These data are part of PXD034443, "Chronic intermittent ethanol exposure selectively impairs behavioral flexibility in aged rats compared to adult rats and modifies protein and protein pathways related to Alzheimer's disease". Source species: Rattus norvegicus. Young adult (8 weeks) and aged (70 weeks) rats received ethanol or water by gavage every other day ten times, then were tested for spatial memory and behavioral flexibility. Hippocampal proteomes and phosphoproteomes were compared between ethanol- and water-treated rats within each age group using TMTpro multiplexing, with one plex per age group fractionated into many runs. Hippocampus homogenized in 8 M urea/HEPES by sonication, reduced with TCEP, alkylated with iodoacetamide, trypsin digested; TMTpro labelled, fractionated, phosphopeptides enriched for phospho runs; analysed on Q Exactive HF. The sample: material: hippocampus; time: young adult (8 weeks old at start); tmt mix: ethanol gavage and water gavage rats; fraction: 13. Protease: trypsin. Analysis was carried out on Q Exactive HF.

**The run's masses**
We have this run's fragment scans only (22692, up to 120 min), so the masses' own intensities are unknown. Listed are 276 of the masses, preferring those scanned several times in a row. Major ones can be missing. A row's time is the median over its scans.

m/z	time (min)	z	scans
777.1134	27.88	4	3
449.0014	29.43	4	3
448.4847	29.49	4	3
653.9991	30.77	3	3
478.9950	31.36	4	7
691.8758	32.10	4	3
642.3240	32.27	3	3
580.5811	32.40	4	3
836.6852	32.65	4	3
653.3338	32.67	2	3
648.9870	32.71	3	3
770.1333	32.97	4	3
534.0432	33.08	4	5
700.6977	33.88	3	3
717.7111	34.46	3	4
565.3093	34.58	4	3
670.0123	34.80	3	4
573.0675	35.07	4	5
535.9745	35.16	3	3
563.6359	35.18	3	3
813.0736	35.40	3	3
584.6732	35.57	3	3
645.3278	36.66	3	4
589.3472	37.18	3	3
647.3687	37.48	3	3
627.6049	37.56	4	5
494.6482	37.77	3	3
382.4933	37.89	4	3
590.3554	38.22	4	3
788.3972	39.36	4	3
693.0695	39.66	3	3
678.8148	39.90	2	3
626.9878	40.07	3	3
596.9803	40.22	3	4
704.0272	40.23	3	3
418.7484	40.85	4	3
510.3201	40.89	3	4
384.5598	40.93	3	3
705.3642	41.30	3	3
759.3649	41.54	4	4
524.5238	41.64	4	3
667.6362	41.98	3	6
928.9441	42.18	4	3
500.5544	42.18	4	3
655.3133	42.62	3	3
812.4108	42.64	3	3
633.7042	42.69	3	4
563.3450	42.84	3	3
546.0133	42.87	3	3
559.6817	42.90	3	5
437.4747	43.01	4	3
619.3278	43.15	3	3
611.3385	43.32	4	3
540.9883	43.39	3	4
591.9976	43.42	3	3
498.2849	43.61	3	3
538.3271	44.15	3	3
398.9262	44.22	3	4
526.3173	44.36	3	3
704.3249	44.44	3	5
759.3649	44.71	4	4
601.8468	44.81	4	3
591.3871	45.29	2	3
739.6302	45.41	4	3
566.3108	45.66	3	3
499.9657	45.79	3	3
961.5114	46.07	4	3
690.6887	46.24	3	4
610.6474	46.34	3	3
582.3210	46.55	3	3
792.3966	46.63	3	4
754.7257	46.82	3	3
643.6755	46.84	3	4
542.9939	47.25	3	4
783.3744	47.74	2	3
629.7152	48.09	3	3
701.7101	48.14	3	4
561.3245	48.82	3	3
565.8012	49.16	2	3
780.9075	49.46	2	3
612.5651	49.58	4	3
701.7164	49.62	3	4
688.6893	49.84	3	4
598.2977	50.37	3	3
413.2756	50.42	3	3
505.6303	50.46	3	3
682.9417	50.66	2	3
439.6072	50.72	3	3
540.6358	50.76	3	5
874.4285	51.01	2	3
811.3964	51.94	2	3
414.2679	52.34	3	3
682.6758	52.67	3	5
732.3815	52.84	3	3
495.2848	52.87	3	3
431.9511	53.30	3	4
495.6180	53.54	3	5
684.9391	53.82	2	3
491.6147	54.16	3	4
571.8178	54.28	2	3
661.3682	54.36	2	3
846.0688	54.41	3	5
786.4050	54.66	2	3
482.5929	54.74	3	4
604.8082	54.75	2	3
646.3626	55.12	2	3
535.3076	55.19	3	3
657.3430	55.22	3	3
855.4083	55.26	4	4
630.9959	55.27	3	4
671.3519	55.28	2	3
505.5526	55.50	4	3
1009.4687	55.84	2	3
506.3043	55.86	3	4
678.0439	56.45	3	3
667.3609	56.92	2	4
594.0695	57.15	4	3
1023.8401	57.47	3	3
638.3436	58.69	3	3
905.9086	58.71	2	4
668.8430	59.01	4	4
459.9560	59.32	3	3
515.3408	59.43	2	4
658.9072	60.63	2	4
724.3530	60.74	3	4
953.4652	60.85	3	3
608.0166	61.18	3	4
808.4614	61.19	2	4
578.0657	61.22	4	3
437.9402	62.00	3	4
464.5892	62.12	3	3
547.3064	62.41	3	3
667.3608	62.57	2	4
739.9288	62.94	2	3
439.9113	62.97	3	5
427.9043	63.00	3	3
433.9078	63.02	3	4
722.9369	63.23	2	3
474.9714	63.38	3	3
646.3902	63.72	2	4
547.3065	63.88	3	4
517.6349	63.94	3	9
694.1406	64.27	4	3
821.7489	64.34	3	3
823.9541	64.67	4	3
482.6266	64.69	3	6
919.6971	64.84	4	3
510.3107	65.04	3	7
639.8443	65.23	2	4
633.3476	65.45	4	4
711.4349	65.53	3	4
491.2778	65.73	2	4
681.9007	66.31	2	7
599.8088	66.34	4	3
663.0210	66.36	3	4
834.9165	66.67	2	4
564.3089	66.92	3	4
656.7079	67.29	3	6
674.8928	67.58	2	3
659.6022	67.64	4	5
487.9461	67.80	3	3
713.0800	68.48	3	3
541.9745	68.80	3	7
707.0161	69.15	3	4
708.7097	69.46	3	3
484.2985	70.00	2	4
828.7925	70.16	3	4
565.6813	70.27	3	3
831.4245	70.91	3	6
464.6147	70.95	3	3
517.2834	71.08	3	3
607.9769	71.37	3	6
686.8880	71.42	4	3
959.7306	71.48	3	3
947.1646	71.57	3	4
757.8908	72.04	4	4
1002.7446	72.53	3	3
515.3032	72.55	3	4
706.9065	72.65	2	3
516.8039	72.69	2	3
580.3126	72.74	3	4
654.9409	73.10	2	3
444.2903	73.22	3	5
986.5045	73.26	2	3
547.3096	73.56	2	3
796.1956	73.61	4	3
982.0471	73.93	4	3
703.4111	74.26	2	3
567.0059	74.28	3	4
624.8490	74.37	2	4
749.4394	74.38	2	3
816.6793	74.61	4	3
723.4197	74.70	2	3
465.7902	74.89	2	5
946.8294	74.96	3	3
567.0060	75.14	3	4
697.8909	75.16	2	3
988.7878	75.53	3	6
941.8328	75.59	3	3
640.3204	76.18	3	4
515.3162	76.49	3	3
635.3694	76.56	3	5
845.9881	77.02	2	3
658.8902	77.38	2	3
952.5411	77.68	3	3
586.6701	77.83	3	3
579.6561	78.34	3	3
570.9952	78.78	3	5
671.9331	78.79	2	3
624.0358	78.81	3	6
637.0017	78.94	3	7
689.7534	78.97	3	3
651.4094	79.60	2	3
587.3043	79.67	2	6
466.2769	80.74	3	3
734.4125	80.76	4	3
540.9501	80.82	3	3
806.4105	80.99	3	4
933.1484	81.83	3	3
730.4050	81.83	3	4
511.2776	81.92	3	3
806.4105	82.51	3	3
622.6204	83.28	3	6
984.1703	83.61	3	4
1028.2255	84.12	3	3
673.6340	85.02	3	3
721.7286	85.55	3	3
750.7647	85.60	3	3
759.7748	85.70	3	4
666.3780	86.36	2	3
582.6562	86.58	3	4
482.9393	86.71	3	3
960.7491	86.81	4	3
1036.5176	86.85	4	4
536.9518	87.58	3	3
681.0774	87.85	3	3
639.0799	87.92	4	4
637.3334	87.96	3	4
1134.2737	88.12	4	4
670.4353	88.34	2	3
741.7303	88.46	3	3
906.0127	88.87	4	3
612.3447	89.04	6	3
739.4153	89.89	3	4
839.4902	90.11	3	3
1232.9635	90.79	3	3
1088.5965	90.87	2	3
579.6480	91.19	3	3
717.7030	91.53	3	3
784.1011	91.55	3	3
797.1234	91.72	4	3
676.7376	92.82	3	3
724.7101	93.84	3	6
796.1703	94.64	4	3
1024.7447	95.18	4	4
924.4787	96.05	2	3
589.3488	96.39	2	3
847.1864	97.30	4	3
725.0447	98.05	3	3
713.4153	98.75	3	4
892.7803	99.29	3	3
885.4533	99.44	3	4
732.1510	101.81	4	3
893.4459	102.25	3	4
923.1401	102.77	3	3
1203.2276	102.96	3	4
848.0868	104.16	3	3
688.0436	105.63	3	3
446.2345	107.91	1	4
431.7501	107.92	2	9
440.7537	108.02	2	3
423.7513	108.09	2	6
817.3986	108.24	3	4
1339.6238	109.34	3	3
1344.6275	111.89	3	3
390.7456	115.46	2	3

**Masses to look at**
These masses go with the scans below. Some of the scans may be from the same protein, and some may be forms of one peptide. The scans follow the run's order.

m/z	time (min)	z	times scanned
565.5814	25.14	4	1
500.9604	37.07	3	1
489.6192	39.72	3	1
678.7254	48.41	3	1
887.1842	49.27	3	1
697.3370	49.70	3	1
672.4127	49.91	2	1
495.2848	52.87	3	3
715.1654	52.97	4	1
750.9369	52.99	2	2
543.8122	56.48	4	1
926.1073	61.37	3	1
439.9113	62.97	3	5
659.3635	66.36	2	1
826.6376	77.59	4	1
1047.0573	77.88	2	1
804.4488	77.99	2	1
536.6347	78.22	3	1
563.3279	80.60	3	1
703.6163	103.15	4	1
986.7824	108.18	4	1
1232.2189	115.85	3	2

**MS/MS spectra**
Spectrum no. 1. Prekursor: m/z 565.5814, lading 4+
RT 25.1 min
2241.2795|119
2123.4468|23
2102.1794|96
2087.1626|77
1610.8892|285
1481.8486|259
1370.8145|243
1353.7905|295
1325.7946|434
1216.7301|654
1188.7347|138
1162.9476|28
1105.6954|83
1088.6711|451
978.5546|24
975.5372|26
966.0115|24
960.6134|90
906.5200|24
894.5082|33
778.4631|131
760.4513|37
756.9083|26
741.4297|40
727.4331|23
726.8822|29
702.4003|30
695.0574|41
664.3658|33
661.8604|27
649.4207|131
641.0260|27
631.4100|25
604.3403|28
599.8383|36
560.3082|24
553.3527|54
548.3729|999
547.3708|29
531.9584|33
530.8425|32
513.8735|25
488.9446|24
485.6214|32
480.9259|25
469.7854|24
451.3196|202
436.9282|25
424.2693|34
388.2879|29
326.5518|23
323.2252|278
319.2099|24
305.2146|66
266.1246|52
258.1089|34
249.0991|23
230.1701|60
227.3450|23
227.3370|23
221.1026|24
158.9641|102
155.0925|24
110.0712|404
Matches: not identified

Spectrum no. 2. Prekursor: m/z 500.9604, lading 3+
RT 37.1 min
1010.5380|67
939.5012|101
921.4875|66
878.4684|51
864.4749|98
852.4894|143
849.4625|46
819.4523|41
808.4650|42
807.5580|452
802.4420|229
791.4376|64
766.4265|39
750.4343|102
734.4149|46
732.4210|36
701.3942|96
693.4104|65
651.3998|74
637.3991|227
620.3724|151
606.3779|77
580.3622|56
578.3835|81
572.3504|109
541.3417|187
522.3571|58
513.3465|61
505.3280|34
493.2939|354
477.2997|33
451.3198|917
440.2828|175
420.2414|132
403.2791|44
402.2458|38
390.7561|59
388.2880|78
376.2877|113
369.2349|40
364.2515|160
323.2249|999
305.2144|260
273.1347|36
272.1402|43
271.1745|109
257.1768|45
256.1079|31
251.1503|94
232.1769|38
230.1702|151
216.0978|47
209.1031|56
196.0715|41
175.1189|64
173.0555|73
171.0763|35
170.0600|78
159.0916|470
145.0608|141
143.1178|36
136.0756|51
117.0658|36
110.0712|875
Matches: {"[+304.2071]-TSISGNWK[+304.2071]": 0.99}
From: Synapsin-2 (Syn2, Q63537) (or a close relative)
Assigned peaks:
| m/z | ion |
|---|---|
| 451.3198 | y(1) |
| 159.0916 | immonium W |
| 493.2939 | b(2) |
| 305.2144 | whole tag |
| 637.3991 | y(2) |
| 620.3724 | y(2)-NH3 |
| 750.4343 | b(5) |
| 864.4749 | b(6) |
| 578.3835 | a(3) |
| 606.3779 | b(3) |
| 693.4104 | b(4) |
| 791.4376 | y(4)-NH3 |
| 878.4684 | y(5)-NH3 |
| 734.4149 | y(3)-NH3 |
| 808.4650 | y(4) |
| 732.4210 | b(5)-H2O |

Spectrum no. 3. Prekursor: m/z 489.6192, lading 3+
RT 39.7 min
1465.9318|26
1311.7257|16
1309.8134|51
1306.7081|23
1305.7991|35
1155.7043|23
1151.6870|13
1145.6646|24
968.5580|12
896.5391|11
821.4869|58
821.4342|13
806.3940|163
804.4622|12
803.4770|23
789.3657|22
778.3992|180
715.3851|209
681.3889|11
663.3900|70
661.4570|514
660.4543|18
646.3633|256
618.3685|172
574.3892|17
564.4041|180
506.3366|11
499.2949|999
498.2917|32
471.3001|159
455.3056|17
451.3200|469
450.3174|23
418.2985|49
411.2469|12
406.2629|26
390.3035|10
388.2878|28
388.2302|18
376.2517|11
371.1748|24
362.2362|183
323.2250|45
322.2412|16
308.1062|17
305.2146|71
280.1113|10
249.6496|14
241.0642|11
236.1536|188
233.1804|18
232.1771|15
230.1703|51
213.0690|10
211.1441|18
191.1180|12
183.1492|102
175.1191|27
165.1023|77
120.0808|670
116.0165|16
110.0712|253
Matches: {"[+304.2071]-GHFC[+57.0215]PIK[+304.2071]": 0.99}
From: TIAM Rac1 associated GEF 2 (Tiam2, D3ZMS5)
Assigned peaks:
| m/z | ion |
|---|---|
| 499.2949 | b(2) |
| 120.0808 | immonium F |
| 661.4570 | y(3) |
| 451.3200 | y(1) |
| 646.3633 | b(3) |
| 110.0712 | immonium H |
| 362.2362 | b(1) |
| 778.3992 | a(4) |
| 564.4041 | y(2) |
| 618.3685 | a(3) |
| 806.3940 | b(4) |
| 471.3001 | a(2) |
| 183.1492 | PI-CO internal |
| 305.2146 | whole tag |
| 821.4869 | y(4) |
| 371.1748 | C[+57.0215]PI internal |
| 803.4770 | y(4)-H2O |
| 211.1441 | PI internal |
| 308.1062 | FC[+57.0215] internal |
| 968.5580 | y(5) |
| 804.4622 | y(4)-NH3 |
| 411.2469 | y(4)++ |
| 280.1113 | FC[+57.0215]-CO internal |

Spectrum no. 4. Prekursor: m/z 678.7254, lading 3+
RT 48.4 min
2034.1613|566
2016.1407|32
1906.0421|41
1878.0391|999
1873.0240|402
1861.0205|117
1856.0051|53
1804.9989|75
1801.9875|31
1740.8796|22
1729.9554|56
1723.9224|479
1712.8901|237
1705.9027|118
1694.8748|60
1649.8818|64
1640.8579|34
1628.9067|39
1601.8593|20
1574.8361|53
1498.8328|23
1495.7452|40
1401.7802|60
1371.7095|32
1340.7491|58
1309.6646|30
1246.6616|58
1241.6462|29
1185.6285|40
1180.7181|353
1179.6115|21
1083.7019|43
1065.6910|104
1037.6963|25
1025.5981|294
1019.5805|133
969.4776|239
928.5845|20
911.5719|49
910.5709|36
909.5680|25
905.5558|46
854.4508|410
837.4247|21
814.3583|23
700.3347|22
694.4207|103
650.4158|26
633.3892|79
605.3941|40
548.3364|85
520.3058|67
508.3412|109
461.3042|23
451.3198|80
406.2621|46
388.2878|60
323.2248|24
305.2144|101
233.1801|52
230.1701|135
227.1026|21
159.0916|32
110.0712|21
Matches: {"[+304.2071]-TNIK[+304.2071]N[+0.9840]C[+57.0215]WGK[+304.2071]": 0.99}
From: Hemoglobin subunit alpha-1/2 (Hba1, P01946) (or a close relative)
Assigned peaks:
| m/z | ion |
|---|---|
| 2034.1613 | prec |
| 854.4508 | y(4) |
| 1180.7181 | b(5) |
| 969.4776 | y(5) |
| 508.3412 | y(2) |
| 1065.6910 | b(4) |
| 694.4207 | y(3) |
| 305.2144 | whole tag |
| 451.3198 | y(1) |
| 633.3892 | b(3) |
| 520.3058 | b(2) |
| 1401.7802 | y(6) |
| 1340.7491 | b(6) |
| 406.2621 | b(1) |
| 605.3941 | a(3) |
| 1628.9067 | y(8) |
| 159.0916 | immonium W |
| 1037.6963 | a(4) |
| 837.4247 | y(4)-NH3 |

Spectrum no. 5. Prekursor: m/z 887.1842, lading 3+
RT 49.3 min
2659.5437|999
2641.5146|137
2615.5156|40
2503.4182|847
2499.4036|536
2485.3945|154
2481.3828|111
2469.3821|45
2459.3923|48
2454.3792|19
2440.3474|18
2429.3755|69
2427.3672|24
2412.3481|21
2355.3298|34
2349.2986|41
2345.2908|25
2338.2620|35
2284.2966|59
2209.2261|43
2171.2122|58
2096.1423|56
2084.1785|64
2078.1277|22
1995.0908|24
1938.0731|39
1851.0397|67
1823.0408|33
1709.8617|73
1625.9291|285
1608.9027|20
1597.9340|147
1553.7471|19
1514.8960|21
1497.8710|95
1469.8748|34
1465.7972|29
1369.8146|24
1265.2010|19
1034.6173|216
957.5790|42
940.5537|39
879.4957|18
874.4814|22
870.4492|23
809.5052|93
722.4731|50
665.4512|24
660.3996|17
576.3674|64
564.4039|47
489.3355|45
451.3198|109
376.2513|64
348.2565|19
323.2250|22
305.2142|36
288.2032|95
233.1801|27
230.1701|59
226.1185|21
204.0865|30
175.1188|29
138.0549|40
Matches: {"[+304.2071]-ALSPQRPLTTQQPQSGTLK[+304.2071]": 0.99}
From: Synapsin-2 (Syn2, Q63537)
Assigned peaks:
| m/z | ion |
|---|---|
| 2659.5437 | prec |
| 1625.9291 | b(12) |
| 1034.6173 | y(7) |
| 1597.9340 | a(12) |
| 451.3198 | y(1) |
| 1497.8710 | b(11) |
| 809.5052 | y(5) |
| 1851.0397 | b(14) |
| 2084.1785 | y(16) |
| 576.3674 | b(3) |
| 376.2513 | b(1) |
| 2284.2966 | y(18) |
| 2171.2122 | y(17) |
| 2096.1423 | b(17) |
| 722.4731 | y(4) |
| 564.4039 | y(2) |
| 489.3355 | b(2) |
| 2209.2261 | b(18) |
| 957.5790 | b(6) |
| 940.5537 | b(6)-NH3 |
| 1938.0731 | b(15) |
| 305.2142 | whole tag |
| 1469.8748 | a(11) |
| 1823.0408 | a(14) |
| 1369.8146 | b(10) |
| 665.4512 | y(3) |
| 1995.0908 | b(16) |
| 2078.1277 | b(17)-H2O |
| 1608.9027 | b(12)-NH3 |
| 348.2565 | a(1) |

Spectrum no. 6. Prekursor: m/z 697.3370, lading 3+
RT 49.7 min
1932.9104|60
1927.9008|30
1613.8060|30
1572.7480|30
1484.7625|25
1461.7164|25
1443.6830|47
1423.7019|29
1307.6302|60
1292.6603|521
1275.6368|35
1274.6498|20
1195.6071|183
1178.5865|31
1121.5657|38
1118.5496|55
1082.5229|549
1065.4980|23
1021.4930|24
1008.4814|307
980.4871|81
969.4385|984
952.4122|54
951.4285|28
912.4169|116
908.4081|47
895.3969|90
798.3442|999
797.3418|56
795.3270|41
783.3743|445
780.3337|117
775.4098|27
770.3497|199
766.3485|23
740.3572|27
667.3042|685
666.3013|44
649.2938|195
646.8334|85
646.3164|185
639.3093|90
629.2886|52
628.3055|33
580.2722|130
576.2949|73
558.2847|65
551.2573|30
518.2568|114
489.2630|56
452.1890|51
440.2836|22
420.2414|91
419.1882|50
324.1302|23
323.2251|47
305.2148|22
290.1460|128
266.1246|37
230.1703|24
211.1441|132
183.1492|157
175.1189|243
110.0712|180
Matches: {"[+304.2071]-DC[+57.0215]SMPLIGEHQVEDR": 0.99}
From: Synapsin-2 (Syn2, Q63537)
Assigned peaks:
| m/z | ion |
|---|---|
| 798.3442 | b(4) |
| 969.4385 | y(8) |
| 667.3042 | b(3) |
| 1082.5229 | y(9) |
| 1292.6603 | y(11) |
| 783.3743 | y(6) |
| 1008.4814 | b(6) |
| 175.1189 | y(1) |
| 770.3497 | a(4) |
| 649.2938 | b(3)-H2O |
| 646.3164 | y(5) |
| 1195.6071 | y(10) |
| 110.0712 | immonium H |
| 183.1492 | PL-CO internal |
| 211.1441 | PL internal |
| 580.2722 | b(2) |
| 290.1460 | y(2) |
| 780.3337 | b(4)-H2O |
| 912.4169 | y(7) |
| 518.2568 | y(4) |
| 420.2414 | b(1) |
| 639.3093 | a(3) |
| 895.3969 | b(5) |
| 646.8334 | y(11)++ |
| 980.4871 | a(6) |
| 1307.6302 | b(9) |
| 952.4122 | y(8)-NH3 |
| 629.2886 | y(5)-NH3 |
| 452.1890 | GEHQ internal |
| 419.1882 | y(3) |
| 1121.5657 | b(7) |
| 266.1246 | HQ internal |
| 1275.6368 | y(11)-NH3 |
| 628.3055 | y(5)-H2O |
| 1178.5865 | b(8) |
| 1572.7480 | b(11) |
| 1423.7019 | y(12) |
| 951.4285 | y(8)-H2O |
| 766.3485 | y(6)-NH3 |
| 324.1302 | GEH internal |
| 1065.4980 | y(9)-NH3 |
| 305.2148 | whole tag |
| 1274.6498 | y(11)-H2O |

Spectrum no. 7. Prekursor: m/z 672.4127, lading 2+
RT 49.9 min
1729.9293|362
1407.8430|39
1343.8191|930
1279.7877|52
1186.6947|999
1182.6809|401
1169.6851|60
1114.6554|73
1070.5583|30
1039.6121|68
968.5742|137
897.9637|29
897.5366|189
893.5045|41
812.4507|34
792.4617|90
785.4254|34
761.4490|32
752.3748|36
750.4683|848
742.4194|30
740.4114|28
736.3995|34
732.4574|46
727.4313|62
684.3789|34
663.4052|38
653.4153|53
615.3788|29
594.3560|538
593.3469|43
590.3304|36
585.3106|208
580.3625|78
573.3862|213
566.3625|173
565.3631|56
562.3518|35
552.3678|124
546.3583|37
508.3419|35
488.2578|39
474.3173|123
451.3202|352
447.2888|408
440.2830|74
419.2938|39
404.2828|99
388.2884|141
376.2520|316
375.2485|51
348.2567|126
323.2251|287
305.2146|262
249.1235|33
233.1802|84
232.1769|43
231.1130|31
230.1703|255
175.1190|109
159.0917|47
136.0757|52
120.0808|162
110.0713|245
Matches: {"[+304.2071]-AAFPTTK[+304.2071]": 0.99}
From: Hemoglobin subunit alpha-1/2 (Hba1, P01946) (or a close relative)
Assigned peaks:
| m/z | ion |
|---|---|
| 1343.8191 | prec |
| 750.4683 | y(4) |
| 594.3560 | b(3) |
| 447.2888 | b(2) |
| 451.3202 | y(1) |
| 376.2520 | b(1) |
| 305.2146 | whole tag |
| 897.5366 | y(5) |
| 566.3625 | a(3) |
| 120.0808 | immonium F |
| 968.5742 | y(6) |
| 348.2567 | a(1) |
| 552.3678 | y(2) |
| 792.4617 | b(5) |
| 653.4153 | y(3) |
| 732.4574 | y(4)-H2O |
| 893.5045 | b(6) |
| 419.2938 | a(2) |
| 663.4052 | prec-H2O++ |

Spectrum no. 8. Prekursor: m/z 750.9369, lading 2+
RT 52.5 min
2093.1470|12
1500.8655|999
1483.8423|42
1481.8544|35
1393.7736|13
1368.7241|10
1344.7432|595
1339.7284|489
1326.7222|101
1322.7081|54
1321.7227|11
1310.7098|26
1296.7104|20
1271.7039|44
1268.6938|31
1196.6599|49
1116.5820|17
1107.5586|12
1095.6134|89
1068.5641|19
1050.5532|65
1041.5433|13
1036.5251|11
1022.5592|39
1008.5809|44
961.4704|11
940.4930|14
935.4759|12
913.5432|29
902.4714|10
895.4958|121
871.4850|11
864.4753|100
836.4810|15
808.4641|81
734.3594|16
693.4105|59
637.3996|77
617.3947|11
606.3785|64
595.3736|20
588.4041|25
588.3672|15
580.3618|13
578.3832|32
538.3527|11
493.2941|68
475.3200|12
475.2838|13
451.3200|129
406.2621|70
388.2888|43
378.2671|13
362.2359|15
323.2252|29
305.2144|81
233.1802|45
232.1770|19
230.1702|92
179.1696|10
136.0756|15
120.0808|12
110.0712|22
The same neutral mass as scan 2, at another charge, but 15 min later. The peaks in common include that scan's b(2), b(3), b(4), b(6), y(1), y(2) and y(4).
Matches: {"[+304.2071]-TSISGNWK[+304.2071]": 0.99}
From: Synapsin-2 (Syn2, Q63537) (or a close relative)
Assigned peaks:
| m/z | ion |
|---|---|
| 1500.8655 | prec |
| 451.3200 | y(1) |
| 895.4958 | y(5) |
| 864.4753 | b(6) |
| 1095.6134 | y(7) |
| 305.2144 | whole tag |
| 808.4641 | y(4) |
| 637.3996 | y(2) |
| 406.2621 | b(1) |
| 493.2941 | b(2) |
| 1050.5532 | b(7) |
| 606.3785 | b(3) |
| 693.4105 | b(4) |
| 1008.5809 | y(6) |
| 1022.5592 | a(7) |
| 578.3832 | a(3) |
| 836.4810 | a(6) |
| 588.3672 | b(3)-H2O |
| 475.2838 | b(2)-H2O |
| 378.2671 | a(1) |

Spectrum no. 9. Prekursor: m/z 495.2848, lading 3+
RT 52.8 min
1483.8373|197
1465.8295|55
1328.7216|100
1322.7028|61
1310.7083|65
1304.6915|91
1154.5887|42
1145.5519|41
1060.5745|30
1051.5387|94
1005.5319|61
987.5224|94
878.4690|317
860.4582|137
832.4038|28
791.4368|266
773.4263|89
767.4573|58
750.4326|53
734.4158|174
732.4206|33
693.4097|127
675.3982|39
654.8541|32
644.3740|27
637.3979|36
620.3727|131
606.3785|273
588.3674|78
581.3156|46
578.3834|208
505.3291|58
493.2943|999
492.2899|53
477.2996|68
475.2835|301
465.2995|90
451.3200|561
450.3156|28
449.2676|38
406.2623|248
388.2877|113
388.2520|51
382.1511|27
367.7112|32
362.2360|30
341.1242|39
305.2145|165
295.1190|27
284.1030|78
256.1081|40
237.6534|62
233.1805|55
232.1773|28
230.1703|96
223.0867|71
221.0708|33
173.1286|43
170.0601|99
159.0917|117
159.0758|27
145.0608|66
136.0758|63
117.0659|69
Relative to scan 8, the neutral mass is about 17.03 Da lighter. Recurring here: that scan's b(1), b(2), b(3), b(4), y(1) and y(2). Moved by the same mass: that scan's y(4) to 791.4368, y(5) to 878.4690.
Matches: {"[+304.2071]-TSISGN[-17.0265]WK[+304.2071]": 0.85}
From: Synapsin-2 (Syn2, Q63537) (or a close relative)
Assigned peaks:
| m/z | ion |
|---|---|
| 493.2943 | b(2) |
| 451.3200 | y(1) |
| 878.4690 | y(5) |
| 475.2835 | b(2)-H2O |
| 606.3785 | b(3) |
| 791.4368 | y(4) |
| 406.2623 | b(1) |
| 578.3834 | a(3) |
| 1483.8373 | prec |
| 734.4158 | y(3) |
| 305.2145 | whole tag |
| 860.4582 | y(5)-H2O |
| 620.3727 | y(2)-NH3 |
| 693.4097 | b(4) |
| 159.0917 | immonium W |
| 465.2995 | a(2) |
| 773.4263 | y(4)-H2O |
| 588.3674 | b(3)-H2O |
| 284.1030 | N[-17.0265]W internal |
| 117.0659 | SG-CO internal |
| 145.0608 | SG internal |
| 750.4326 | b(5) |
| 256.1081 | N[-17.0265]W-CO internal |
| 341.1242 | GN[-17.0265]W internal |
| 675.3982 | b(4)-H2O |
| 637.3979 | y(2) |
| 732.4206 | b(5)-H2O |
| 367.7112 | y(3)++ |
| 1060.5745 | y(7)-H2O |

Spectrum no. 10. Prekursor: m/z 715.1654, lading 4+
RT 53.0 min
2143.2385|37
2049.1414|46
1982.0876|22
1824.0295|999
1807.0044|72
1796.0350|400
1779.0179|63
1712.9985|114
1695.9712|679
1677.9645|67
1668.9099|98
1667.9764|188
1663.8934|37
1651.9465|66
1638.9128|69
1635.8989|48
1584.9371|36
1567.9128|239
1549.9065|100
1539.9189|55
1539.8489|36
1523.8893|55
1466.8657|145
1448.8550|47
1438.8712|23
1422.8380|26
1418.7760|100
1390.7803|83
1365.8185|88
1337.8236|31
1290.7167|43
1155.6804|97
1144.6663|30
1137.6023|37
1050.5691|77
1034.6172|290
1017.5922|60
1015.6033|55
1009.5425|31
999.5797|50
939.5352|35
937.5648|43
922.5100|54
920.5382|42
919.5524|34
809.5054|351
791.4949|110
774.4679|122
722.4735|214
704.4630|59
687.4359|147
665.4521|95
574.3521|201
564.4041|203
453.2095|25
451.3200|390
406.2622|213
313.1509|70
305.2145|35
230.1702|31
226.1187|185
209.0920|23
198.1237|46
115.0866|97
Against scan 5, the neutral mass is about 198.10 Da heavier. The peaks in common include scan 5's y(1), y(2), y(3), y(4), y(5) and y(7). Moved by the same mass: that scan's b(1) to 574.3521 (b(3) here), b(2) to 687.4359 (b(4) here), b(3) to 774.4679 (b(5) here), b(6) to 1155.6804 (b(8) here), b(10) to 1567.9128 (b(12) here).
Matches: {"[+304.2071]-TPALSPQRPLTTQQPQSGTLK[+304.2071]": 0.99}
From: Synapsin-2 (Syn2, Q63537)
Assigned peaks:
| m/z | ion |
|---|---|
| 1824.0295 | b(14) |
| 1695.9712 | b(13) |
| 1796.0350 | a(14) |
| 451.3200 | y(1) |
| 809.5054 | y(5) |
| 1034.6172 | y(7) |
| 1567.9128 | b(12) |
| 722.4735 | y(4) |
| 406.2622 | b(1) |
| 564.4041 | y(2) |
| 574.3521 | b(3) |
| 1667.9764 | a(13) |
| 226.1187 | PQ internal |
| 687.4359 | b(4) |
| 1466.8657 | b(11) |
| 774.4679 | b(5) |
| 791.4949 | y(5)-H2O |
| 1549.9065 | b(12)-H2O |
| 1155.6804 | b(8) |
| 665.4521 | y(3) |
| 1365.8185 | b(10) |
| 1807.0044 | b(14)-NH3 |
| 313.1509 | SPQ internal |
| 1677.9645 | b(13)-H2O |
| 1017.5922 | y(7)-NH3 |
| 704.4630 | y(4)-H2O |
| 1539.9189 | a(12) |
| 999.5797 | b(7) |
| 1448.8550 | b(11)-H2O |
| 198.1237 | PQ-CO internal |
| 2049.1414 | b(16) |
| 937.5648 | y(6) |
| 920.5382 | y(6)-NH3 |
| 305.2145 | whole tag |
| 919.5524 | y(6)-H2O |
| 1337.8236 | a(10) |
| 1144.6663 | y(8)-H2O |
| 1438.8712 | a(11) |

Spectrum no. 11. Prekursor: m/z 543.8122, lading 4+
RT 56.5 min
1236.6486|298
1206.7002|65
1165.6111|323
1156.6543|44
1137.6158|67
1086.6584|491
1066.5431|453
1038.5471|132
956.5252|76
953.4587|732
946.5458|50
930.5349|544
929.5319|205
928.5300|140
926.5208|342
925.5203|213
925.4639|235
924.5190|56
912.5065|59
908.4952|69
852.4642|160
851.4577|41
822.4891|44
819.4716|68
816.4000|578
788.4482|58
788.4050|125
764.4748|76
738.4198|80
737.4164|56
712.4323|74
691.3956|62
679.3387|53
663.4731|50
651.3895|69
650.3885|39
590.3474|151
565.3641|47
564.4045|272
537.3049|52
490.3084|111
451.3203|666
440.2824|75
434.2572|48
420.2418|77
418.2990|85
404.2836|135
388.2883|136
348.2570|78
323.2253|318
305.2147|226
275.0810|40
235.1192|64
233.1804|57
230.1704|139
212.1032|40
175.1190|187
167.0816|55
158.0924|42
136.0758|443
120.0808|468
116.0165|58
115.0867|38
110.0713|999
Matches: {"[+304.2071]-EMGGHHIVALC[+57.0215]VLK[+304.2071]": 0.99}
From: Hypoxanthine-guanine phosphoribosyltransferase (Hprt1, P27605)
Assigned peaks:
| m/z | ion |
|---|---|
| 110.0713 | immonium H |
| 953.4587 | b(6) |
| 451.3203 | y(1) |
| 816.4000 | b(5) |
| 1066.5431 | b(7) |
| 1165.6111 | b(8) |
| 1236.6486 | b(9) |
| 564.4045 | y(2) |
| 925.4639 | a(6) |
| 305.2147 | whole tag |
| 852.4642 | b(13)-H2O++ |
| 1038.5471 | a(7) |
| 788.4050 | a(5) |
| 1137.6158 | a(8) |
| 679.3387 | b(4) |
| 537.3049 | a(2) |
| 663.4731 | y(3) |
| 434.2572 | b(1) |

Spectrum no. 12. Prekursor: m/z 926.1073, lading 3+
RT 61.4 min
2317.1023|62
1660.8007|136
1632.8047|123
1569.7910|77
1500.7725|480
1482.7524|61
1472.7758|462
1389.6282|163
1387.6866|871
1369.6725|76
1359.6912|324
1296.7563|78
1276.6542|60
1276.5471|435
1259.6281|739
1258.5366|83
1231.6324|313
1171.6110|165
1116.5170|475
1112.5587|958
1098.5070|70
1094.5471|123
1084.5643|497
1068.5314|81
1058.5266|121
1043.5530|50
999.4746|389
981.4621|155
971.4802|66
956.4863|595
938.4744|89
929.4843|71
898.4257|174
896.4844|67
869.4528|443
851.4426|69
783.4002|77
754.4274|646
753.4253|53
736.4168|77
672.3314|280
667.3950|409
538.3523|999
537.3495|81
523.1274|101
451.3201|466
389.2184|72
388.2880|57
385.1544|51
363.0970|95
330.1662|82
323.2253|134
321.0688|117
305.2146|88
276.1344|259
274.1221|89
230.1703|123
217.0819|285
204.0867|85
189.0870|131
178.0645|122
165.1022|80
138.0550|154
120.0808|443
Matches: {"SEIEGRPETIFQLC[+57.0215]C[+57.0215]SDSESK[+304.2071]": 0.99}
From: TIAM Rac1 associated GEF 2 (Tiam2, D3ZMS5)
Assigned peaks:
| m/z | ion |
|---|---|
| 538.3523 | y(2) |
| 1112.5587 | b(10) |
| 1387.6866 | b(12) |
| 1259.6281 | b(11) |
| 754.4274 | y(4) |
| 956.4863 | y(6) |
| 1084.5643 | a(10) |
| 1500.7725 | b(13) |
| 1116.5170 | y(7) |
| 451.3201 | y(1) |
| 1472.7758 | a(13) |
| 869.4528 | y(5) |
| 120.0808 | immonium F |
| 1276.5471 | y(8) |
| 667.3950 | y(3) |
| 999.4746 | b(9) |
| 1359.6912 | a(12) |
| 1231.6324 | a(11) |
| 217.0819 | b(2) |
| 672.3314 | b(6) |
| 276.1344 | FQ internal |
| 898.4257 | b(8) |
| 1389.6282 | y(9) |
| 981.4621 | b(9)-H2O |
| 1660.8007 | b(14) |
| 189.0870 | a(2) |
| 1094.5471 | b(10)-H2O |
| 1632.8047 | a(14) |
| 321.0688 | C[+57.0215]C[+57.0215] internal |
| 523.1274 | C[+57.0215]C[+57.0215]SD internal |
| 363.0970 | C[+57.0215]SD internal |
| 938.4744 | y(6)-H2O |
| 274.1221 | LC[+57.0215] internal |
| 305.2146 | whole tag |
| 1258.5366 | y(8)-H2O |
| 330.1662 | b(3) |
| 736.4168 | y(4)-H2O |
| 1369.6725 | b(12)-H2O |
| 389.2184 | IFQ internal |
| 1098.5070 | y(7)-H2O |
| 851.4426 | y(5)-H2O |
| 971.4802 | a(9) |
| 1482.7524 | b(13)-H2O |

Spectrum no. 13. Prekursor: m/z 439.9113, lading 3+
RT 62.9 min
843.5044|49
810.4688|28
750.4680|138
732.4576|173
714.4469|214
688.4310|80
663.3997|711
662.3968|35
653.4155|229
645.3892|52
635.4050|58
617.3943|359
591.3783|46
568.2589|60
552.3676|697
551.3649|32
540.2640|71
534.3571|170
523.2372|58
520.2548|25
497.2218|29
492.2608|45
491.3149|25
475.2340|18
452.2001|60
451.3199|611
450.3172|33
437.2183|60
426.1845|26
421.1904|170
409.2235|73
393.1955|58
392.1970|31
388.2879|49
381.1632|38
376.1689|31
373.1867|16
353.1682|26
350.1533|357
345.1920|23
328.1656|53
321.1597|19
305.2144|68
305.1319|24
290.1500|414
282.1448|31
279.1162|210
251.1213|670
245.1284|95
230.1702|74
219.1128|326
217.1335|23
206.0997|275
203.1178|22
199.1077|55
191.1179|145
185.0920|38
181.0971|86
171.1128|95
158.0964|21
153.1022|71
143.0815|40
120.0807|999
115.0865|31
Relative to scan 7, this peptide measures about 26.10 Da lighter. Shared peaks include scan 7's y(1), y(2), y(3) and y(4). Moved by the same mass: scan 7's b(1) to 350.1533 (b(3) here), b(2) to 421.1904 (b(4) here), b(3) to 568.2589 (b(5) here).
Matches: {"MFAAFPTTK[+304.2071]": 0.99}
From: Hemoglobin subunit alpha-1/2 (Hba1, P01946) (or a close relative)
Assigned peaks:
| m/z | ion |
|---|---|
| 120.0807 | immonium F |
| 552.3676 | y(2) |
| 251.1213 | a(2) |
| 451.3199 | y(1) |
| 290.1500 | FAA internal |
| 350.1533 | b(3) |
| 219.1128 | FA internal |
| 653.4155 | y(3) |
| 279.1162 | b(2) |
| 732.4576 | y(4)-H2O |
| 534.3571 | y(2)-H2O |
| 421.1904 | b(4) |
| 191.1179 | FA-CO internal |
| 750.4680 | y(4) |
| 171.1128 | PT-CO internal |
| 245.1284 | FP internal |
| 181.0971 | PT-H2O internal |
| 540.2640 | a(5) |
| 305.2144 | whole tag |
| 437.2183 | FAAF internal |
| 568.2589 | b(5) |
| 635.4050 | y(3)-H2O |
| 393.1955 | a(4) |
| 199.1077 | PT internal |
| 143.0815 | AA internal |
| 115.0865 | AA-CO internal |
| 217.1335 | FP-CO internal |

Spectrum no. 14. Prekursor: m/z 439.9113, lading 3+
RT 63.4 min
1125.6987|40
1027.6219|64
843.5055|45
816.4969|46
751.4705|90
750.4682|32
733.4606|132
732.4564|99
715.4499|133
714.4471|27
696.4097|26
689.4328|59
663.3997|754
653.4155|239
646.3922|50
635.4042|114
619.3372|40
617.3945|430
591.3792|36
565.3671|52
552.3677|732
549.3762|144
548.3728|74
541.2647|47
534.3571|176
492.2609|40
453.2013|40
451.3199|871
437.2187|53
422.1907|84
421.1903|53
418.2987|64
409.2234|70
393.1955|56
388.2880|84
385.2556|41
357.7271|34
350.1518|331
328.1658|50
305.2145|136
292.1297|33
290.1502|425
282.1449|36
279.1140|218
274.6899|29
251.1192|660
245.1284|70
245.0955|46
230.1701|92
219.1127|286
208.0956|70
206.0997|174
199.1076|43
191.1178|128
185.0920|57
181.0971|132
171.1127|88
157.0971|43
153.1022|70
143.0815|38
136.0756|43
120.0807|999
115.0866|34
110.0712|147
Same precursor as scan 13. The peaks in common include scan 13's b(2), b(3), b(4), y(1), y(2), y(3) and y(4).
Matches: {"MFAAFPTTK[+304.2071]": 0.99}
From: Hemoglobin subunit alpha-1/2 (Hba1, P01946) (or a close relative)
Assigned peaks:
| m/z | ion |
|---|---|
| 120.0807 | immonium F |
| 451.3199 | y(1) |
| 552.3677 | y(2) |
| 251.1192 | a(2) |
| 290.1502 | FAA internal |
| 350.1518 | b(3) |
| 219.1127 | FA internal |
| 653.4155 | y(3) |
| 279.1140 | b(2) |
| 534.3571 | y(2)-H2O |
| 305.2145 | whole tag |
| 181.0971 | PT-H2O internal |
| 191.1178 | FA-CO internal |
| 635.4042 | y(3)-H2O |
| 732.4564 | y(4)-H2O |
| 171.1127 | PT-CO internal |
| 245.1284 | FP internal |
| 393.1955 | a(4) |
| 421.1903 | b(4) |
| 437.2187 | FAAF internal |
| 199.1076 | PT internal |
| 143.0815 | AA internal |
| 115.0866 | AA-CO internal |
| 750.4682 | y(4) |

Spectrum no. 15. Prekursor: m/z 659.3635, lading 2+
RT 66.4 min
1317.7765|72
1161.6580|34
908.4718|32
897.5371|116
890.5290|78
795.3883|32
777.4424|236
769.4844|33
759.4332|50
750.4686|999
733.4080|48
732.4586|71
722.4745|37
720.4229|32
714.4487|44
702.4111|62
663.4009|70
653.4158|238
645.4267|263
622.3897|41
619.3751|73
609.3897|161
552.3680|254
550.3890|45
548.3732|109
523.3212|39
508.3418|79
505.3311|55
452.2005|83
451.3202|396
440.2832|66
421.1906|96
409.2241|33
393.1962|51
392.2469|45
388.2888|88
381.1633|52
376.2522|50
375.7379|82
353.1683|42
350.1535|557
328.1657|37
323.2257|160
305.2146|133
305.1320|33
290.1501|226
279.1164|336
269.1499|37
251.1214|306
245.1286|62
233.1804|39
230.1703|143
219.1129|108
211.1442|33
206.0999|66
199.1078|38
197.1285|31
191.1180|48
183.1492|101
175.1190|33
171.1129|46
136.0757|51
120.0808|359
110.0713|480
Same neutral mass as scan 13, in a different charge state, but 3 min later. Shared peaks include that scan's b(2), b(3), b(4), y(1), y(2), y(3) and y(4).
Matches: {"MFAAFPTTK[+304.2071]": 0.99}
From: Hemoglobin subunit alpha-1/2 (Hba1, P01946) (or a close relative)
Assigned peaks:
| m/z | ion |
|---|---|
| 750.4686 | y(4) |
| 350.1535 | b(3) |
| 451.3202 | y(1) |
| 120.0808 | immonium F |
| 279.1164 | b(2) |
| 251.1214 | a(2) |
| 552.3680 | y(2) |
| 653.4158 | y(3) |
| 290.1501 | FAA internal |
| 305.2146 | whole tag |
| 897.5371 | y(5) |
| 219.1129 | FA internal |
| 421.1906 | b(4) |
| 375.7379 | y(4)++ |
| 732.4586 | y(4)-H2O |
| 245.1286 | FP internal |
| 393.1962 | a(4) |
| 191.1180 | FA-CO internal |
| 171.1129 | PT-CO internal |
| 199.1078 | PT internal |

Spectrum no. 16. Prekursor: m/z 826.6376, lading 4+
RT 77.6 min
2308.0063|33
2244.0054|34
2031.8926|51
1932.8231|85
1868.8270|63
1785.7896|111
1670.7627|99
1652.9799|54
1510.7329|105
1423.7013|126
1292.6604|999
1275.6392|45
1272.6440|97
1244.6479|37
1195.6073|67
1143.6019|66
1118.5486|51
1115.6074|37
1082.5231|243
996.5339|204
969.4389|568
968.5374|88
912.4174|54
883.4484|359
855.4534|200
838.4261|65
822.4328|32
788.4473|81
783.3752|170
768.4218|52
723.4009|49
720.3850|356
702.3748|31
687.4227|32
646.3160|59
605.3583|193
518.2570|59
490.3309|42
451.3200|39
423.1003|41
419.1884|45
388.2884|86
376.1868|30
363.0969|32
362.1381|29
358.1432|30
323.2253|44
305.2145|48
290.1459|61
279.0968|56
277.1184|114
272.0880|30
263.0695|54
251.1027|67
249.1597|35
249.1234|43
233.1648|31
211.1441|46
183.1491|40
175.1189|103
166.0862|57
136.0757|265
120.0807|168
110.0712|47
Against scan 6, this peptide measures about 1213.53 Da heavier. The peaks in common include scan 6's y(5), y(6), y(7), y(8), y(9), y(10), y(11) and y(12).
Matches: {"DGK[+304.2071]DYIFEVM[+15.9949]DC[+57.0215]SMPLIGEHQVEDR": 0.99}
From: Synapsin-2 (Syn2, Q63537)
Assigned peaks:
| m/z | ion |
|---|---|
| 1292.6604 | y(11) |
| 969.4389 | y(8) |
| 883.4484 | b(5) |
| 720.3850 | b(4) |
| 136.0757 | immonium Y |
| 1082.5231 | y(9) |
| 996.5339 | b(6) |
| 855.4534 | a(5) |
| 605.3583 | b(3) |
| 783.3752 | y(6) |
| 120.0807 | immonium F |
| 1423.7013 | y(12) |
| 277.1184 | FE internal |
| 1785.7896 | y(15) |
| 1510.7329 | y(13) |
| 175.1189 | y(1) |
| 1670.7627 | y(14) |
| 1272.6440 | b(8) |
| 968.5374 | a(6) |
| 1932.8231 | y(16) |
| 251.1027 | DY-CO internal |
| 1195.6073 | y(10) |
| 1143.6019 | b(7) |
| 1868.8270 | y(16)-CH4SO |
| 290.1459 | y(2) |
| 518.2570 | y(4) |
| 646.3160 | y(5) |
| 279.0968 | DY internal |
| 263.0695 | M[+15.9949]D internal |
| 912.4174 | y(7) |
| 768.4218 | GK[+304.2071]DY internal |
| 2031.8926 | y(17) |
| 305.2145 | whole tag |
| 110.0712 | immonium H |
| 211.1441 | PL internal |
| 419.1884 | y(3) |
| 1275.6392 | y(11)-NH3 |
| 249.1234 | FE-CO internal |
| 490.3309 | GK[+304.2071] internal |
| 423.1003 | M[+15.9949]DC[+57.0215] internal |
| 183.1491 | PL-CO internal |
| 1244.6479 | a(8) |
| 1115.6074 | a(7) |
| 2244.0054 | y(19)-CH4SO |
| 2308.0063 | y(19) |
| 363.0969 | DC[+57.0215]S internal |
| 702.3748 | b(4)-H2O |
| 376.1868 | FEV internal |
| 362.1381 | VM[+15.9949]D internal |

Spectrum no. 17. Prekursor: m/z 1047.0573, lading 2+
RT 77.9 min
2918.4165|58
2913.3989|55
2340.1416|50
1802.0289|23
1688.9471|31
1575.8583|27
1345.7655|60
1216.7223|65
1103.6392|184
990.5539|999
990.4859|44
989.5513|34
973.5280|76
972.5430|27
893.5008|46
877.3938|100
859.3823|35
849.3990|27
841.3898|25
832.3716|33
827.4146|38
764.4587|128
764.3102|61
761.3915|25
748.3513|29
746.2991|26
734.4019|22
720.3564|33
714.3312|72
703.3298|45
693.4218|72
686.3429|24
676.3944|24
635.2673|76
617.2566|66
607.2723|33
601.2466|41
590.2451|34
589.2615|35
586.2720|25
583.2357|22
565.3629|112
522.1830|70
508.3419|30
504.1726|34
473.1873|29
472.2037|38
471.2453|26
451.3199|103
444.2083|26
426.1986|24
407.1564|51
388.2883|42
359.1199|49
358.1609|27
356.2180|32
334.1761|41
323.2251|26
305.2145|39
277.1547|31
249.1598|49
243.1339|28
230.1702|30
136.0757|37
Matches: {"IYGADDIELLPEAQNK[+304.2071]": 0.99}
From: C-1-tetrahydrofolate synthase, cytoplasmic (Mthfd1, P27653)
Assigned peaks:
| m/z | ion |
|---|---|
| 990.5539 | y(6) |
| 1103.6392 | y(7) |
| 764.4587 | y(4) |
| 565.3629 | y(2) |
| 451.3199 | y(1) |
| 877.3938 | b(8) |
| 635.2673 | b(6) |
| 973.5280 | y(6)-NH3 |
| 693.4218 | y(3) |
| 617.2566 | b(6)-H2O |
| 1216.7223 | y(8) |
| 1345.7655 | y(9) |
| 407.1564 | YGAD internal |
| 359.1199 | GADD internal |
| 249.1598 | a(2) |
| 893.5008 | y(5) |
| 990.4859 | b(9) |
| 334.1761 | b(3) |
| 305.2145 | whole tag |
| 136.0757 | immonium Y |
| 859.3823 | b(8)-H2O |
| 720.3564 | a(7) |
| 607.2723 | a(6) |
| 356.2180 | IEL internal |
| 277.1547 | b(2) |
| 473.1873 | DDIE internal |
| 748.3513 | b(7) |
| 243.1339 | IE internal |
| 849.3990 | a(8) |
| 972.5430 | y(6)-H2O |
| 358.1609 | DIE internal |
| 471.2453 | DIEL internal |
| 426.1986 | PEAQ internal |
| 676.3944 | y(3)-NH3 |

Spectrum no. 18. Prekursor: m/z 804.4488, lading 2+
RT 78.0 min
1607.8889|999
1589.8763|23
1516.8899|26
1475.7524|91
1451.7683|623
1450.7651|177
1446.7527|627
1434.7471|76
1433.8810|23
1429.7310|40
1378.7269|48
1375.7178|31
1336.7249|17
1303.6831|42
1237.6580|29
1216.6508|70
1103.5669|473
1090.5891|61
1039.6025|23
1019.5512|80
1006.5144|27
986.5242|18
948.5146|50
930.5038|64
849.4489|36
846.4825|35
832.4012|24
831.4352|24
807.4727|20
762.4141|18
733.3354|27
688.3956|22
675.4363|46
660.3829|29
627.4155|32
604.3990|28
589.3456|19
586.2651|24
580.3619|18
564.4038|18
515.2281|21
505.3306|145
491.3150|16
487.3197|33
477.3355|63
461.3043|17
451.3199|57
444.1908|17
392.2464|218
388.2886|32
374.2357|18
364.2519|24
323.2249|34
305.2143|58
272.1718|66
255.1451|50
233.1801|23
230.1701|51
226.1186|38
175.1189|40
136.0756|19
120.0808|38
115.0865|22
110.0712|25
Matches: {"[+304.2071]-SIPC[+57.0215]SVAAFVPR": 0.99}
From: 3-oxoacyl-[acyl-carrier-protein] synthase, mitochondrial (Oxsm, G3V6R7)
Assigned peaks:
| m/z | ion |
|---|---|
| 1607.8889 | prec |
| 1103.5669 | y(10) |
| 392.2464 | b(1) |
| 505.3306 | b(2) |
| 1019.5512 | b(7) |
| 1216.6508 | y(11) |
| 272.1718 | y(2) |
| 930.5038 | b(6)-H2O |
| 477.3355 | a(2) |
| 1090.5891 | b(8) |
| 305.2143 | whole tag |
| 948.5146 | b(6) |
| 255.1451 | y(2)-NH3 |
| 175.1189 | y(1) |
| 120.0808 | immonium F |
| 849.4489 | b(5) |
| 846.4825 | y(8) |
| 487.3197 | b(2)-H2O |
| 1237.6580 | b(9) |
| 660.3829 | y(6) |
| 1006.5144 | y(9) |
| 364.2519 | a(1) |
| 586.2651 | PC[+57.0215]SVAA internal |
| 831.4352 | b(5)-H2O |
| 515.2281 | PC[+57.0215]SVA internal |
| 589.3456 | y(5) |
| 762.4141 | b(4) |
| 1336.7249 | b(10) |
| 444.1908 | PC[+57.0215]SV internal |

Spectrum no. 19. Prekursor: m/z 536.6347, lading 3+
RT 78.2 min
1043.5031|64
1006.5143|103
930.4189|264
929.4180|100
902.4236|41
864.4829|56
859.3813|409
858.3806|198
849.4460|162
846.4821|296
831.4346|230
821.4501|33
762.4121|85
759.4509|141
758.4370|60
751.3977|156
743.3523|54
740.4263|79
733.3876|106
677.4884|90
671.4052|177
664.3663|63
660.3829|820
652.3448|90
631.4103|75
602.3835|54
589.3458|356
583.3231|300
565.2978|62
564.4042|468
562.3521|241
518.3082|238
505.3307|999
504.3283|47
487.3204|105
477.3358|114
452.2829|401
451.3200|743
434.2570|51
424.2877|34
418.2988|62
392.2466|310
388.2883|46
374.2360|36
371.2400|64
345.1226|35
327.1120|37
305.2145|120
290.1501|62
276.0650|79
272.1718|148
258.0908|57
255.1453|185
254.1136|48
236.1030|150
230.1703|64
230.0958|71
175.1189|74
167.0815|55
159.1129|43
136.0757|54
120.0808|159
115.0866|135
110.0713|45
The same neutral mass as scan 18, at another charge and at about the same time. Shared peaks include scan 18's b(4), b(5), y(1), y(2), y(5), y(6), y(8) and y(9).
Matches: {"[+304.2071]-SIPC[+57.0215]SVAAFVPR": 0.99}
From: 3-oxoacyl-[acyl-carrier-protein] synthase, mitochondrial (Oxsm, G3V6R7)
Assigned peaks:
| m/z | ion |
|---|---|
| 505.3307 | b(2) |
| 660.3829 | y(6) |
| 589.3458 | y(5) |
| 392.2466 | b(1) |
| 846.4821 | y(8) |
| 518.3082 | y(4) |
| 831.4346 | b(5)-H2O |
| 255.1453 | y(2)-NH3 |
| 849.4460 | b(5) |
| 120.0808 | immonium F |
| 272.1718 | y(2) |
| 759.4509 | y(7) |
| 305.2145 | whole tag |
| 477.3358 | a(2) |
| 487.3204 | b(2)-H2O |
| 1006.5143 | y(9) |
| 762.4121 | b(4) |
| 175.1189 | y(1) |
| 230.0958 | PC[+57.0215]-CO internal |
| 371.2400 | y(3) |
| 290.1501 | AAF internal |
| 258.0908 | PC[+57.0215] internal |
| 602.3835 | b(3) |
| 327.1120 | PC[+57.0215]S-H2O internal |
| 345.1226 | PC[+57.0215]S internal |
| 821.4501 | a(5) |

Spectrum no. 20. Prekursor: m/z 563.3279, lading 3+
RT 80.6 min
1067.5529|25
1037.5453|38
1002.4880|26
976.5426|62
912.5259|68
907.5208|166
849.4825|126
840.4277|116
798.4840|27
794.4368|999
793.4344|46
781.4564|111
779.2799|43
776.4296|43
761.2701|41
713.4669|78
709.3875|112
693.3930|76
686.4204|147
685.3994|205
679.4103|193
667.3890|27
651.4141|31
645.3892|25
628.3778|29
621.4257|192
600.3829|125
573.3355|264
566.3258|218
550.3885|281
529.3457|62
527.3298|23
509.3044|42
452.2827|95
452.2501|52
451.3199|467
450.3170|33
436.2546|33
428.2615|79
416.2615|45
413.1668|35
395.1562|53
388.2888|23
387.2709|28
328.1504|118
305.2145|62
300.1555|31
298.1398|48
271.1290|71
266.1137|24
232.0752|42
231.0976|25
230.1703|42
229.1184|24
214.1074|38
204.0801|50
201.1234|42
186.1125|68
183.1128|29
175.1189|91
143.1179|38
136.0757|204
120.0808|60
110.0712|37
Matches: {"[+304.2071]-FGGLDIC[+57.0215]AVK[+304.2071]": 0.99}
From: Synapsin-2 (Syn2, Q63537) (or a close relative)
Assigned peaks:
| m/z | ion |
|---|---|
| 794.4368 | b(5) |
| 451.3199 | y(1) |
| 550.3885 | y(2) |
| 566.3258 | b(3) |
| 679.4103 | b(4) |
| 621.4257 | y(3) |
| 907.5208 | b(6) |
| 781.4564 | y(4) |
| 452.2827 | b(1) |
| 305.2145 | whole tag |
| 120.0808 | immonium F |
| 204.0801 | C[+57.0215]A-CO internal |
| 776.4296 | b(5)-H2O |
| 201.1234 | LD-CO internal |
| 232.0752 | C[+57.0215]A internal |
| 509.3044 | b(2) |
| 651.4141 | a(4) |
| 1067.5529 | b(7) |
| 229.1184 | LD internal |

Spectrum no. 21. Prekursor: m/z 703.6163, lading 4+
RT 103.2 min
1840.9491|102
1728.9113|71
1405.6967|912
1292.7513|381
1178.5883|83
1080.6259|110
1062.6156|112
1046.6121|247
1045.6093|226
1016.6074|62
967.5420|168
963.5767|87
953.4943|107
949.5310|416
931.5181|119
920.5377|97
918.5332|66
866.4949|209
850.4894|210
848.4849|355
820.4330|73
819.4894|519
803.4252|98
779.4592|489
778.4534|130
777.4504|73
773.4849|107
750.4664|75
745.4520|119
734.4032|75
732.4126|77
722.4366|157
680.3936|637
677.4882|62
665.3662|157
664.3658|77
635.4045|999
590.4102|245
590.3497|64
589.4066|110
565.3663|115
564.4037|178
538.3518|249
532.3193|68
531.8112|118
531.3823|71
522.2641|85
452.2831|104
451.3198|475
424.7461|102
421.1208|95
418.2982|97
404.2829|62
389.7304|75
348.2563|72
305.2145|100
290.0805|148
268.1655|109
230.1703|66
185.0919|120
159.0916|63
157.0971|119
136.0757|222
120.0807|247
Matches: {"[+304.2071]-FIDVSTLC[+57.0215]EMLDYTPSPSK[+304.2071]": 0.99}
From: Mannose-6-phosphate isomerase (Mpi, Q68FX1)
Assigned peaks:
| m/z | ion |
|---|---|
| 635.4045 | y(3) |
| 680.3936 | b(3) |
| 819.4894 | y(5) |
| 779.4592 | b(4) |
| 451.3198 | y(1) |
| 949.5310 | b(6)-H2O |
| 848.4849 | b(5)-H2O |
| 538.3518 | y(2) |
| 120.0807 | immonium F |
| 136.0757 | immonium Y |
| 866.4949 | b(5) |
| 967.5420 | b(6) |
| 722.4366 | y(4) |
| 290.0805 | C[+57.0215]E internal |
| 185.0919 | PS internal |
| 157.0971 | PS-CO internal |
| 565.3663 | b(2) |
| 1062.6156 | b(7)-H2O |
| 1080.6259 | b(7) |
| 452.2831 | b(1) |
| 305.2145 | whole tag |
| 920.5377 | y(6) |
| 421.1208 | C[+57.0215]EM internal |

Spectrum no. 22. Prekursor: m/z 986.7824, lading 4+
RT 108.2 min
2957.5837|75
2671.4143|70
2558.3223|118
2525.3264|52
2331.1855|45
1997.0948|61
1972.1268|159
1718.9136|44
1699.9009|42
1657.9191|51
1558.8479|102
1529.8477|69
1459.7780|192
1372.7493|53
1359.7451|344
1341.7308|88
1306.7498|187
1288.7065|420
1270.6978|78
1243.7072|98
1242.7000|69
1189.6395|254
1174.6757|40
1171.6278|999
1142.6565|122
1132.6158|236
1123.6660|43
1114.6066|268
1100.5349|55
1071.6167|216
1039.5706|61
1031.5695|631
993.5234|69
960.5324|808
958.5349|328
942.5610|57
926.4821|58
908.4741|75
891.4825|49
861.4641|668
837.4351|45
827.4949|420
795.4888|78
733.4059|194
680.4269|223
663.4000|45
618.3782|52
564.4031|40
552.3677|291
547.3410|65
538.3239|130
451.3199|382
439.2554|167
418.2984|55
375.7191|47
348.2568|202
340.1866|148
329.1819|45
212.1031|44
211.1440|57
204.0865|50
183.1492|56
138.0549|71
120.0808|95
Matches: {"[+304.2071]-LEADQVATGVAIGMGMVPLEVVSETALMFQTK[+304.2071]": 0.99}
From: 3-oxoacyl-[acyl-carrier-protein] synthase, mitochondrial (Oxsm, G3V6R7)
Assigned peaks:
| m/z | ion |
|---|---|
| 1171.6278 | b(9)-H2O |
| 960.5324 | b(6) |
| 861.4641 | b(5) |
| 1031.5695 | b(7) |
| 1288.7065 | b(10) |
| 827.4949 | y(4) |
| 451.3199 | y(1) |
| 1359.7451 | b(11) |
| 958.5349 | y(5) |
| 552.3677 | y(2) |
| 1114.6066 | b(8)-H2O |
| 1189.6395 | b(9) |
| 1132.6158 | b(8) |
| 680.4269 | y(3) |
| 1071.6167 | y(6) |
| 733.4059 | b(4) |
| 1459.7780 | y(10) |
| 439.2554 | VPLE internal |
| 340.1866 | PLE internal |
| 538.3239 | PLEVV internal |
| 1142.6565 | y(7) |
| 1558.8479 | y(11) |
| 1243.7072 | y(8) |
| 120.0808 | immonium F |
| 1341.7308 | b(11)-H2O |
| 1270.6978 | b(10)-H2O |
| 1529.8477 | b(13) |
| 547.3410 | b(2) |
| 1997.0948 | y(15) |
| 1039.5706 | y(16)-H2O++ |
| 211.1440 | PL internal |
| 183.1492 | PL-CO internal |
| 418.2984 | b(1) |
| 1372.7493 | y(9) |
| 618.3782 | b(3) |
| 1657.9191 | y(12) |
| 329.1819 | VATG internal |
| 663.4000 | y(3)-NH3 |
| 1699.9009 | b(15)-H2O |

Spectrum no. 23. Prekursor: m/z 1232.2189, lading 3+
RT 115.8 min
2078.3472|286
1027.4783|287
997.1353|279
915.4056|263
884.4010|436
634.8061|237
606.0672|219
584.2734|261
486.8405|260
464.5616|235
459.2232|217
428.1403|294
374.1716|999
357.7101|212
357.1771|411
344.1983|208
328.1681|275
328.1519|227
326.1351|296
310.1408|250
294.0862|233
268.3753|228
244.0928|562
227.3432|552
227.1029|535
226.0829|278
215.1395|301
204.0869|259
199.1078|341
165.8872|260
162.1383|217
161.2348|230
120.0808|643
Matches: not identified

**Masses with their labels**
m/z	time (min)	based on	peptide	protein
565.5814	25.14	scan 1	no label	-
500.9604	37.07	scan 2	[+304.2071]-TSISGNWK[+304.2071]	Syn2 (or a close relative)
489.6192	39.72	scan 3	[+304.2071]-GHFC[+57.0215]PIK[+304.2071]	Tiam2
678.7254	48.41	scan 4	[+304.2071]-TNIK[+304.2071]N[+0.9840]C[+57.0215]WGK[+304.2071]	Hba1 (or a close relative)
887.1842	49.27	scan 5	[+304.2071]-ALSPQRPLTTQQPQSGTLK[+304.2071]	Syn2
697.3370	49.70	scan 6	[+304.2071]-DC[+57.0215]SMPLIGEHQVEDR	Syn2
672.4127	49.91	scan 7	[+304.2071]-AAFPTTK[+304.2071]	Hba1 (or a close relative)
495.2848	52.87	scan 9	[+304.2071]-TSISGN[-17.0265]WK[+304.2071]	Syn2 (or a close relative)
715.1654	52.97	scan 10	[+304.2071]-TPALSPQRPLTTQQPQSGTLK[+304.2071]	Syn2
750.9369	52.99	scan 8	[+304.2071]-TSISGNWK[+304.2071]	Syn2 (or a close relative)
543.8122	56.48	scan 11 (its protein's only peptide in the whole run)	[+304.2071]-EMGGHHIVALC[+57.0215]VLK[+304.2071]	Hprt1 (rests on one peptide)
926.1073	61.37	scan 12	SEIEGRPETIFQLC[+57.0215]C[+57.0215]SDSESK[+304.2071]	Tiam2
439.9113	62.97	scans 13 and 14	MFAAFPTTK[+304.2071]	Hba1 (or a close relative)
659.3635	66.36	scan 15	MFAAFPTTK[+304.2071]	Hba1 (or a close relative)
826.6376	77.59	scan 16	DGK[+304.2071]DYIFEVM[+15.9949]DC[+57.0215]SMPLIGEHQVEDR	Syn2
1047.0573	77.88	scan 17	IYGADDIELLPEAQNK[+304.2071]	Mthfd1
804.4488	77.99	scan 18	[+304.2071]-SIPC[+57.0215]SVAAFVPR	Oxsm
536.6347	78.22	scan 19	[+304.2071]-SIPC[+57.0215]SVAAFVPR	Oxsm
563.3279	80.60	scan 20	[+304.2071]-FGGLDIC[+57.0215]AVK[+304.2071]	Syn2 (or a close relative)
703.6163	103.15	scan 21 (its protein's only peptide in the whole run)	[+304.2071]-FIDVSTLC[+57.0215]EMLDYTPSPSK[+304.2071]	Mpi (rests on one peptide)
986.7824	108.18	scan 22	[+304.2071]-LEADQVATGVAIGMGMVPLEVVSETALMFQTK[+304.2071]	Oxsm
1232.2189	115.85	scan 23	no label	-

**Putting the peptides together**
- Scans 2, 5, 6, 8, 9, 10, 16 and 20: 6 peptides of Synapsin-2 (Syn2, Q63537). These scans cover residues 330-337, 365-374, 380-404 and 422-442 of its 586 residues. 2 of the peptides could also come from a close relative.
- Scans 3 and 12: 2 peptides of TIAM Rac1 associated GEF 2 (Tiam2, D3ZMS5). These scans cover residues 1442-1462 and 1643-1649 of its 1714 residues.
- Scans 4, 7, 13, 14 and 15: 3 peptides of Hemoglobin subunit alpha-1/2 (Hba1, P01946). These scans cover residues 9-17 and 33-41 of its 142 residues.
- Scans 18, 19 and 22: 2 peptides of 3-oxoacyl-[acyl-carrier-protein] synthase, mitochondrial (Oxsm, G3V6R7). These scans cover residues 80-91 and 136-167 of its 456 residues.